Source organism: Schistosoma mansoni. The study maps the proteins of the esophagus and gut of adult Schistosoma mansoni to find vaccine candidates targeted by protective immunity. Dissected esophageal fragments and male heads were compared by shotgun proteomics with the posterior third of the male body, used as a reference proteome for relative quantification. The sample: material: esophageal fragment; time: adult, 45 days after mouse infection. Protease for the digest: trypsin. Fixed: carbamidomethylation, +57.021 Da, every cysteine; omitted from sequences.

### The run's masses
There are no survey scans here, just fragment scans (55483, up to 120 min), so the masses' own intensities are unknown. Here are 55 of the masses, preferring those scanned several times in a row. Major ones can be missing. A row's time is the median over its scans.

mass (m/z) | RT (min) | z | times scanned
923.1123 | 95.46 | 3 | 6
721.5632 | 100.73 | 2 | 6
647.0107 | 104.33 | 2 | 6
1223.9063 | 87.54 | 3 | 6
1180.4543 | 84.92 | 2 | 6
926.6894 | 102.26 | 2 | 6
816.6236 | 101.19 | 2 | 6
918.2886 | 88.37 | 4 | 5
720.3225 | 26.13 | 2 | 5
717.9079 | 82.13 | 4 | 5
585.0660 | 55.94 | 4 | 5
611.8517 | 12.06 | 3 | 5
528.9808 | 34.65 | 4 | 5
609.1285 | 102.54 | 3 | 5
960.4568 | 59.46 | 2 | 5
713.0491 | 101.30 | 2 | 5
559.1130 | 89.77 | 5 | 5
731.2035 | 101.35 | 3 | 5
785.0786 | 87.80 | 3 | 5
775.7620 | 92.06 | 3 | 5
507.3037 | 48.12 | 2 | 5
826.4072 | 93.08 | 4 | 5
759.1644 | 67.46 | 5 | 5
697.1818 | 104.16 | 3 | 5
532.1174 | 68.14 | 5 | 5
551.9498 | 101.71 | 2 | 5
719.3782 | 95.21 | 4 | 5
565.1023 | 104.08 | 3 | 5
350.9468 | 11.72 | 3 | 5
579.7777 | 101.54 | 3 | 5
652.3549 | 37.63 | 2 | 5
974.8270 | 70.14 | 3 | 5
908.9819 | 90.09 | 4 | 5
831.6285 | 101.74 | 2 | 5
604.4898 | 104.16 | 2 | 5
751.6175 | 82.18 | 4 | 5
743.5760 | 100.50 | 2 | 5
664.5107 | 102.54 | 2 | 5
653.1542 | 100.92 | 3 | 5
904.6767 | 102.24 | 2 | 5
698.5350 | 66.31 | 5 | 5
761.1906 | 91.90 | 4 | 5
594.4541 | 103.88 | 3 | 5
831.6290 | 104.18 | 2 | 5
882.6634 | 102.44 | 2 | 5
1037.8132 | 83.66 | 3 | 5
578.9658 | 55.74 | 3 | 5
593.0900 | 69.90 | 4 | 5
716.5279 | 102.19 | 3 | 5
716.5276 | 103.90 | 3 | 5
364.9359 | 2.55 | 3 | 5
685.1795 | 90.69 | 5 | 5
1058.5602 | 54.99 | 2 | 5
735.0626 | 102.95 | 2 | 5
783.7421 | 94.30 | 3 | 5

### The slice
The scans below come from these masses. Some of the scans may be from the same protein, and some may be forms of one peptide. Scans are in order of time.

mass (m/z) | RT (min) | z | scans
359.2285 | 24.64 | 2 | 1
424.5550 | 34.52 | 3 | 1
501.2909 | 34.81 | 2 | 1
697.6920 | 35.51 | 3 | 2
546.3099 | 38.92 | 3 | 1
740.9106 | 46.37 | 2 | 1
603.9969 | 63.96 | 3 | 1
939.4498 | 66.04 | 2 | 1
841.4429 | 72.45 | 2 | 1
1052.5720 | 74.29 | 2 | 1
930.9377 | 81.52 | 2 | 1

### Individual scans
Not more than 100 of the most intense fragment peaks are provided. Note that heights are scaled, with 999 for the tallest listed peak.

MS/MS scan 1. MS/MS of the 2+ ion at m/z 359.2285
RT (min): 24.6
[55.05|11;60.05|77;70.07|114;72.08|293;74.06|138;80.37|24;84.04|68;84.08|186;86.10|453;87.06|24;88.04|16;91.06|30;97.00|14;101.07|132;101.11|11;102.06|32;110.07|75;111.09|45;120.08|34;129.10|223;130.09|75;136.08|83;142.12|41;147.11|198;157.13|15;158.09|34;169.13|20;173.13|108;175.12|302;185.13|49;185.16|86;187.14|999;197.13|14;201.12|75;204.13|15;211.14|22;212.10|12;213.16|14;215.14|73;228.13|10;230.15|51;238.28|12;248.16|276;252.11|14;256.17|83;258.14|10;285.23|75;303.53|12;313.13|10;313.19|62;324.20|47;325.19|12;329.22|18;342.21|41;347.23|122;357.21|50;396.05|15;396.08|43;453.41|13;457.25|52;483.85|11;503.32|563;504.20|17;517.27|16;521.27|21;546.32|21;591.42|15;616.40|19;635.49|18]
Peak assignments: immonium V 72.08, a1 74.06, immonium K-NH3 84.08, immonium L/I 86.10, immonium K 101.11, y1-H2O 129.10, y1-NH3 130.09, y1 147.11, internal VT-CO 173.13, a2 187.14, b2-H2O 197.13, internal VT 201.12, b2 215.14, y2-H2O 230.15, y2 248.16, internal GVV 256.17, y3-H2O 329.22, y3 347.23, internal GVVT 357.21, y5 503.32, y6 616.40
Matches:
1. TIGVVTK: probable
Source protein: dynamin GTPase (A0A3Q0KF72)

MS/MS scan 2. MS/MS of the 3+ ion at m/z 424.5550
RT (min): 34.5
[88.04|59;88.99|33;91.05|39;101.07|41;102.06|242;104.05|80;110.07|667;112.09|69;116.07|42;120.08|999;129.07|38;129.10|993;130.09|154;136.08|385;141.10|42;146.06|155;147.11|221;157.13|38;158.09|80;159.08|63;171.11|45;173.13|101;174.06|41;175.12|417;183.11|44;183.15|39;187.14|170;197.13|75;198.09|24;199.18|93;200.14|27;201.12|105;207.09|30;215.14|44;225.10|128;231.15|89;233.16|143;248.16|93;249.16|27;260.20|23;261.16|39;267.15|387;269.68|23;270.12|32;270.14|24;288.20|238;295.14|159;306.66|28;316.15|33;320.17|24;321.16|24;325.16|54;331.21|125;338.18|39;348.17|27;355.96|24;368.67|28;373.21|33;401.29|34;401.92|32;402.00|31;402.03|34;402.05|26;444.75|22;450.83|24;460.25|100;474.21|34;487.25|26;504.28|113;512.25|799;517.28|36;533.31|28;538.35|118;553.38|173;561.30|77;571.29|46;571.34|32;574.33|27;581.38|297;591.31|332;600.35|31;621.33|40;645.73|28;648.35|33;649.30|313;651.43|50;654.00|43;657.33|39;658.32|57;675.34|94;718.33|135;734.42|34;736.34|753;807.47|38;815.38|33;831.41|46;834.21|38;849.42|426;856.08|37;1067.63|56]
Peak assignments: immonium H 110.07, immonium R-NH3 112.09, immonium F 120.08, immonium Y 136.08, y1-NH3 158.09, internal LS-CO 173.13, y1 175.12, internal LS-H2O 183.11, internal LS 201.12, internal SH-H2O 207.09, internal SH 225.10, internal FL-CO 233.16, internal FL 261.16, internal FF-CO 267.15, internal FF 295.14, y5-H2O(2+) 316.15, y2-H2O 320.17, y2-NH3 321.16, y5(2+) 325.16, y2 338.18, y6(2+) 368.67, y4 512.25, y5 649.30, y6-H2O 718.33, y6 736.34, y7-H2O 831.41, y7 849.42
Matches:
1. KFFLSHSSYR: confident
Source protein: dynamin GTPase (A0A3Q0KF72)

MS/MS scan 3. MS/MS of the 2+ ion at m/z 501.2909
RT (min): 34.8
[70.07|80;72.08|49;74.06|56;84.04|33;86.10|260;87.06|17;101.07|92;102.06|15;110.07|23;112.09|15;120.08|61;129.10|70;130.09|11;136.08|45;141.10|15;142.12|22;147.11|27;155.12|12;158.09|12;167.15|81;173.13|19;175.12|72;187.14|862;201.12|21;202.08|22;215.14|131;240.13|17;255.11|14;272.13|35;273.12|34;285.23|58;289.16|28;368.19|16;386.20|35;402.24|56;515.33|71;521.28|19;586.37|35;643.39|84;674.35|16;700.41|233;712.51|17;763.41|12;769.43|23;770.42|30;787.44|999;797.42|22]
Peak assignments: a1 74.06, immonium L/I 86.10, immonium N 87.06, immonium R-NH3 112.09, y1-NH3 158.09, internal LS-CO 173.13, y1 175.12, a2 187.14, internal LS 201.12, internal SGG 202.08, b2 215.14, y2-NH3 272.13, internal SGGA 273.12, y2 289.16, y3 402.24, y4 515.33, y5 586.37, y6 643.39, y7 700.41, y8-H2O 769.43, y8-NH3 770.42, y8 787.44
Matches:
1. TLSGGALINR: confident
Source protein: dynamin GTPase (A0A3Q0KF72)

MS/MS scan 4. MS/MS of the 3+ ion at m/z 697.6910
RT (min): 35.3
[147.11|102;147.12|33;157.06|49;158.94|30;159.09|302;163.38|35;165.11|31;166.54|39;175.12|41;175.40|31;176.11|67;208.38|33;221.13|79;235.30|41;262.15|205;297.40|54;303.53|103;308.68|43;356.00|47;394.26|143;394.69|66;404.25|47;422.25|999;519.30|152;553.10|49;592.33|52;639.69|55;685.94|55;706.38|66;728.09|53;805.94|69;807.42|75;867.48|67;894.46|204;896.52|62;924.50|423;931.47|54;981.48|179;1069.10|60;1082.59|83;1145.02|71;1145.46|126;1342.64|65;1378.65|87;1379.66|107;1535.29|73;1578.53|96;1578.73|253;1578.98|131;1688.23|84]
Peak assignments: y1 147.11, immonium W 159.09, b6(2+) 308.68, a4 394.26, y4 404.25, b4 422.25, b5 519.30, y6 592.33, y7 706.38, y8 807.42, b9 867.48, y9 894.46, b10 924.50, y10 981.48, y14 1378.65, y14+i 1379.66
Matches:
1. RPPAPPPPGGWSSTNSTGSIK: confident
Source protein: dynamin GTPase (A0A3Q0KF72)

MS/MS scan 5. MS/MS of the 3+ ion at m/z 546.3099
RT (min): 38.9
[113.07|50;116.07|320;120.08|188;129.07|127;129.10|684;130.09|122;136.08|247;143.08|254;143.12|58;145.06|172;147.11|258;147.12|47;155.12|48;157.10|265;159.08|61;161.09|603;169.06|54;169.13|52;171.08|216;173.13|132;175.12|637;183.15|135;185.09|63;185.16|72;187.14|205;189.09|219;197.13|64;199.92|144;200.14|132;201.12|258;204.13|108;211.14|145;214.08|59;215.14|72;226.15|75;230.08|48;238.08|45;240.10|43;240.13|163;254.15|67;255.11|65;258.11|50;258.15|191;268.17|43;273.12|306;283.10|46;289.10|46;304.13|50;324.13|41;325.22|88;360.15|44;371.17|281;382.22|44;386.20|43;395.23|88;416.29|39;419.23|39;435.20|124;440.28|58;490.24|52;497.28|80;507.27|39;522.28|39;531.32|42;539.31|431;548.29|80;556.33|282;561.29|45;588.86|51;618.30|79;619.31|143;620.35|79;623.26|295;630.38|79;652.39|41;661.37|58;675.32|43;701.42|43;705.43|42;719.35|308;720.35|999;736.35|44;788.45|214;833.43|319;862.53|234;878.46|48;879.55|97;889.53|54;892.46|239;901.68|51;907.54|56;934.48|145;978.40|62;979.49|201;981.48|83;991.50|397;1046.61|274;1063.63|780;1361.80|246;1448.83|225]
Peak assignments: a2 161.09, b2-H2O 171.08, y1 175.12, b2 189.09, internal SGQ-H2O 255.11, b3-H2O 258.11, internal SGQ 273.12, internal SSGQ 360.15, internal PQR 382.22, internal SGQL 386.20, internal LPSP 395.23, y7(2+) 440.28, y4-NH3 539.31, y4 556.33, y10(2+) 588.86, y5-NH3 652.39, y7-NH3 862.53, y7 879.55, y9-NH3 1046.61, y9 1063.63, y12 1361.80, y13 1448.83
Matches:
1. TSSGQLPSPLIPQRR: confident
Source protein: dynamin GTPase (A0A3Q0KF72)
Likely co-fragmented peptide: GVM[+15.9949]SAVDAVVK [z=2] - y1 147.11, b2 157.10, b3 304.13, y4 416.29, y6 630.38, y7 701.42, y8 788.45

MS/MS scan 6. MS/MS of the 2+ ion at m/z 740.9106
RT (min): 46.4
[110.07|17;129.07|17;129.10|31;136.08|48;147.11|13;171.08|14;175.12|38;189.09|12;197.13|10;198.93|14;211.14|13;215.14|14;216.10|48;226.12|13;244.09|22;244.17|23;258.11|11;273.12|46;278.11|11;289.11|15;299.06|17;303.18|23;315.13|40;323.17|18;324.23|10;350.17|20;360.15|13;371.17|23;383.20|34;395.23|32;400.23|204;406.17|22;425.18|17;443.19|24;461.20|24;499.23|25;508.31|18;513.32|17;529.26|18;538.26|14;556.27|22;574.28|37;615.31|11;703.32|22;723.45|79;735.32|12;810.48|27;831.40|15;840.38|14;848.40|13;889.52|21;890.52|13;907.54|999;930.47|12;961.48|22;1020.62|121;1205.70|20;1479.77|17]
Compared with scan 5, the neutral mass is about 156.10 Da lighter. The peaks in common include scan 5's b2 and y1. Shifted by that mass: scan 5's y4 to 400.23 (y3 here), y7 to 723.45 (y6 here), y9 to 907.54 (y8 here), y12 to 1205.70 (y11 here).
Peak assignments: b2-H2O 171.08, y1 175.12, b2 189.09, internal LP 211.14, internal PQ 226.12, b3-H2O 258.11, internal SGQ 273.12, y2 303.18, b4-H2O 315.13, internal PLI 324.23, internal SSGQ 360.15, y3-NH3 383.20, internal LPSP 395.23, y3 400.23, b5-H2O 443.19, b5 461.20, internal PSPLI 508.31, y4 513.32, b6-H2O 556.27, b6 574.28, y6 723.45, y7 810.48, y8-H2O 889.52, y8-NH3 890.52, y8 907.54, y9 1020.62, y11 1205.70
Matches:
1. TSSGQLPSPLIPQR: confident
Source protein: dynamin GTPase (A0A3Q0KF72)

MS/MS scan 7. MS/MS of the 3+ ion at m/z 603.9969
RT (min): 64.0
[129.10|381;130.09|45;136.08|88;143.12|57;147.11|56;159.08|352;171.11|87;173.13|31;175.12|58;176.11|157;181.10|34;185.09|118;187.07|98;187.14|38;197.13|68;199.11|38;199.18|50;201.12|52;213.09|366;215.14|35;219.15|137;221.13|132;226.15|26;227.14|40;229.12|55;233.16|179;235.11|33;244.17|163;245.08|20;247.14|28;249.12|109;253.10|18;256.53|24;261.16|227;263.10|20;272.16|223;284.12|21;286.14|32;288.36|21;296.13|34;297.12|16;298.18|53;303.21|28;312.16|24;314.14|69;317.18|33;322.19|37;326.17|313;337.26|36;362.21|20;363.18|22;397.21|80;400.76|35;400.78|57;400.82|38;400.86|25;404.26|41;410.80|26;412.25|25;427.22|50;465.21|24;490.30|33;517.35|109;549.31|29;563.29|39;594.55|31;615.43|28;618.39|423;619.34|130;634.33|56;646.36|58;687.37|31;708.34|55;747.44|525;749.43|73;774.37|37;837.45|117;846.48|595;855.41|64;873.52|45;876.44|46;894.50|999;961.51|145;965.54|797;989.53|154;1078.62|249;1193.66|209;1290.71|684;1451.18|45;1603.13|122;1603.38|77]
Peak assignments: y1-H2O 129.10, y1-NH3 130.09, internal GL-CO 143.12, y1 147.11, b2 159.08, internal GL 171.11, internal TP-H2O 181.10, internal PD-CO 185.09, internal TI-CO 187.14, internal TI-H2O 197.13, internal TP 199.11, internal DL-CO 201.12, internal PD 213.09, internal TI 215.14, internal FT-CO 221.13, internal DL 229.12, internal LF-CO 233.16, a3 244.17, internal FT 249.12, internal LF 261.16, b3 272.16, internal TPD-H2O 296.13, y2 303.21, internal TPD 314.14, internal PDL 326.17, internal LFT 362.21, internal PDLA 397.21, y3 404.26, internal TPDL 427.22, y4 517.35, y5 618.39, y12-H2O(2+) 687.37, y6 747.44, y7 894.50, y8 965.54, y9 1078.62, y10 1193.66, y11 1290.71
Matches:
1. TGLFTPDLAFETITRK: confident
Source protein: dynamin GTPase (A0A3Q0KF72)

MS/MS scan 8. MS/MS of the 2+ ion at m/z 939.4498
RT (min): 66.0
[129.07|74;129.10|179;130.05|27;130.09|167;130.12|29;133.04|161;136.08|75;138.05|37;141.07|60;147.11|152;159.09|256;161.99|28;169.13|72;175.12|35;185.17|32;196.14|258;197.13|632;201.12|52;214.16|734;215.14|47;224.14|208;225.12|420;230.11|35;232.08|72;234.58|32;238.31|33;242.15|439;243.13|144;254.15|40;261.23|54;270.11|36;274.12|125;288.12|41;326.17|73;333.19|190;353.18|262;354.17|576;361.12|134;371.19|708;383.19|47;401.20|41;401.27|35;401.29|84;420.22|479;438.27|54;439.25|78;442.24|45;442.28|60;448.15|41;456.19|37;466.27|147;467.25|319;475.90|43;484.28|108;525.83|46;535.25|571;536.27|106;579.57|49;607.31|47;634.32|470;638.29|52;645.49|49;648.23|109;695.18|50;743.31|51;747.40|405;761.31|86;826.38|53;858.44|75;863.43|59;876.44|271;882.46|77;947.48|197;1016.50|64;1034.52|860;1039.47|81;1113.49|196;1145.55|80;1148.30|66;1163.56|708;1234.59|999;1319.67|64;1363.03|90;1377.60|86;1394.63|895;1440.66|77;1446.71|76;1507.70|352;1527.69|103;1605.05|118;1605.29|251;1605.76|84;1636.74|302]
Peak assignments: y1-H2O 129.10, y1-NH3 130.09, immonium C(cam) 133.04, y1 147.11, immonium W 159.09, a2 214.16, internal LE-CO 215.14, b2-H2O 224.14, b2-NH3 225.12, internal CA 232.08, b2 242.15, internal LE 243.13, internal AES-H2O 270.11, internal LC 274.12, internal AES 288.12, y2 333.19, b3-H2O 353.18, b3-NH3 354.17, internal CAE 361.12, b3 371.19, internal SAEL 401.20, y3 420.22, internal CAES 448.15, b4-H2O 466.27, b4-NH3 467.25, b4 484.28, y4 535.25, y5 634.32, y6 747.40, b7-H2O 826.38, y7-H2O 858.44, y7 876.44, y8 947.48, y9-H2O 1016.50, y9 1034.52, b10-H2O 1113.49, y10-H2O 1145.55, y10 1163.56, y11 1234.59, y12-NH3 1377.60, y12 1394.63, b13-H2O 1440.66, y13 1507.70, b14-H2O 1527.69, y14 1636.74
Matches:
1. QLELCAESAELVDSWK: confident
Source protein: dynamin GTPase (A0A3Q0KF72)

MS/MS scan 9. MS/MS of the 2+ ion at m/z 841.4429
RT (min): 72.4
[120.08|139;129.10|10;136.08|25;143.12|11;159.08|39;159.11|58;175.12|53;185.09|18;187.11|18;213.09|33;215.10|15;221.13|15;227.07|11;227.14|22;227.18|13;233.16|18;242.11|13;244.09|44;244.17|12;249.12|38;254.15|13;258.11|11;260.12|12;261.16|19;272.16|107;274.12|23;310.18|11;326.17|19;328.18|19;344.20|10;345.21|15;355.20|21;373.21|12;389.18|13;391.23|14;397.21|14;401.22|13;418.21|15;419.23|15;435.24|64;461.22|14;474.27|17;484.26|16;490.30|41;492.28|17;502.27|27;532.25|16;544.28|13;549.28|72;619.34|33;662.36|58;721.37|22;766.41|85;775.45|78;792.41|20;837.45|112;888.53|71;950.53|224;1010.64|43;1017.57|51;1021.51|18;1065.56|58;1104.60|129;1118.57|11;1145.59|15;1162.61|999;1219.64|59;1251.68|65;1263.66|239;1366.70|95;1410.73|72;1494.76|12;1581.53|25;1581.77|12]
Against scan 7, the neutral mass is about 128.10 Da lighter. The peaks in common include that scan's b2 and b3. Shifted by that mass: scan 7's y2 to 175.12 (y1 here), y5 to 490.30 (y4 here), y6 to 619.34 (y5 here), y7 to 766.41 (y6 here), y8 to 837.45 (y7 here).
Peak assignments: immonium F 120.08, b2 159.08, y1 175.12, internal PD-CO 185.09, internal PD 213.09, internal FT-CO 221.13, internal LF-CO 233.16, a3 244.17, internal FT 249.12, b3-H2O 254.15, internal LF 261.16, b3 272.16, internal PDL 326.17, a4 391.23, internal PDLA 397.21, b4-H2O 401.22, b4 419.23, y4 490.30, b5-H2O 502.27, internal PDLAF 544.28, y5 619.34, y6 766.41, y7 837.45, y8 950.53, y9 1065.56, y10-NH3 1145.59, y10 1162.61, y11 1263.66, y12 1410.73
Matches:
1. TGLFTPDLAFETITR: confident
Source protein: dynamin GTPase (A0A3Q0KF72)

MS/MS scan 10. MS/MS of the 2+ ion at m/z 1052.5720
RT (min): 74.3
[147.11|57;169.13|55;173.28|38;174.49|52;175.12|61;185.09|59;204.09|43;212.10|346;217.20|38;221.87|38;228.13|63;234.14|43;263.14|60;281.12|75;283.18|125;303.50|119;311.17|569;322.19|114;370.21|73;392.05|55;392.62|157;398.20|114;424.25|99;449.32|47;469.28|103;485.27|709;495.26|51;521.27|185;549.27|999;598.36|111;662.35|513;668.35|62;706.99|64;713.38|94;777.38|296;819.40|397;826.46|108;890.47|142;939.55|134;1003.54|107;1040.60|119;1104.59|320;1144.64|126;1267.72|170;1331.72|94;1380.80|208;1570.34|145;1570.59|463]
Peak assignments: y1 147.11, b2 263.14, internal PNV 311.17, internal SPNV 398.20, internal PNVL 424.25, y5-CH4SO 485.27, y5 549.27, y6-CH4SO 598.36, y6 662.35, y7-CH4SO 713.38, y7 777.38, y8 890.47, y9-CH4SO 939.55, y9 1003.54, y10-CH4SO 1040.60, y10 1104.59, y12-CH4SO 1267.72, y12 1331.72, y13-CH4SO 1380.80
Matches:
1. VYSPNVLNLTLIDLPGM[+15.9949]TK: confident
Source protein: dynamin GTPase (A0A3Q0KF72)

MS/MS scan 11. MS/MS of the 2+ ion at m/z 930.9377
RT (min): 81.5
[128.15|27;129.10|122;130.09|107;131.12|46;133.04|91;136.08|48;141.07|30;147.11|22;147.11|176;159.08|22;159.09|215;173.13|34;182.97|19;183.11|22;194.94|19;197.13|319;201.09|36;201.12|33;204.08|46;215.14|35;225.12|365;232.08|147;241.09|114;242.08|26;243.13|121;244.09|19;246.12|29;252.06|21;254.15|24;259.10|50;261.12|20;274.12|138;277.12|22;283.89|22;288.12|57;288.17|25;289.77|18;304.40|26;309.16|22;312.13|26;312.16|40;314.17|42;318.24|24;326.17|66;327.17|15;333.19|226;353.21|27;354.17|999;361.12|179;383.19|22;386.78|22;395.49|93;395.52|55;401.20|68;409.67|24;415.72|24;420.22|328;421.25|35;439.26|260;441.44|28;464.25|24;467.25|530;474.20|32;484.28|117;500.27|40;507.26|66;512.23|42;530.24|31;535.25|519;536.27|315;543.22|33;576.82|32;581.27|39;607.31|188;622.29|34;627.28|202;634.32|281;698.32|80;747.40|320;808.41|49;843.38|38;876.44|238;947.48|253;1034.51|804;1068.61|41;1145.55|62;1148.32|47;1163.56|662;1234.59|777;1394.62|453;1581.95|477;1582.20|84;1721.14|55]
Relative to scan 8, the neutral mass is about 17.02 Da lighter. Shared peaks include that scan's y5, y6, y7, y8, y9, y10, y11 and y12. Moved by the same mass: that scan's b2 to 225.12, b3 to 354.17, b4 to 467.25.
Peak assignments: y1-H2O 129.10, y1-NH3 130.09, immonium C(cam) 133.04, internal SA-H2O 141.07, y1 147.11, internal SA 159.08, immonium W 159.09, a2 197.13, internal AE 201.09, internal CA-CO 204.08, internal LE-CO 215.14, b2 225.12, internal CA 232.08, internal LE 243.13, internal LC 274.12, internal AES 288.12, internal AEL 314.17, a3 326.17, y2 333.19, b3 354.17, internal CAE 361.12, internal SAEL 401.20, y3 420.22, a4 439.26, b4 467.25, internal ELCA 474.20, y4 535.25, b5 627.28, y5 634.32, b6 698.32, y6 747.40, y7 876.44, y8 947.48, y9 1034.51, y10-H2O 1145.55, y10 1163.56, y11 1234.59, y12 1394.62
Matches:
1. [-17.0265]-QLELCAESAELVDSWK: confident
Source protein: dynamin GTPase (A0A3Q0KF72)

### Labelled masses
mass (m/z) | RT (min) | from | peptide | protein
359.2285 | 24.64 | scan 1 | TIGVVTK | dynamin GTPase (A0A3Q0KF72)
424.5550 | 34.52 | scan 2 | KFFLSHSSYR | dynamin GTPase (A0A3Q0KF72)
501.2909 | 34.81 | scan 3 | TLSGGALINR | dynamin GTPase (A0A3Q0KF72)
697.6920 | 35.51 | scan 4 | RPPAPPPPGGWSSTNSTGSIK | dynamin GTPase (A0A3Q0KF72)
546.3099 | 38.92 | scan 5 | TSSGQLPSPLIPQRR | dynamin GTPase (A0A3Q0KF72)
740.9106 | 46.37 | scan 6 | TSSGQLPSPLIPQR | dynamin GTPase (A0A3Q0KF72)
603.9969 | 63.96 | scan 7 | TGLFTPDLAFETITRK | dynamin GTPase (A0A3Q0KF72)
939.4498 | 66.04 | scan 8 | QLELCAESAELVDSWK | dynamin GTPase (A0A3Q0KF72)
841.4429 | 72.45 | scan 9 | TGLFTPDLAFETITR | dynamin GTPase (A0A3Q0KF72)
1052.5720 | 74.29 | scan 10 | VYSPNVLNLTLIDLPGM[+15.9949]TK | dynamin GTPase (A0A3Q0KF72)
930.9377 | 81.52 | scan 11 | [-17.0265]-QLELCAESAELVDSWK | dynamin GTPase (A0A3Q0KF72)

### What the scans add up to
- Scans 1, 2, 3, 4, 5, 6, 7, 8, 9, 10 and 11: 10 peptides of dynamin GTPase (A0A3Q0KF72). These scans cover residues 125-143, 201-207, 258-267, 356-365, 401-416, 598-613, 781-801 and 815-829 of its 829 residues.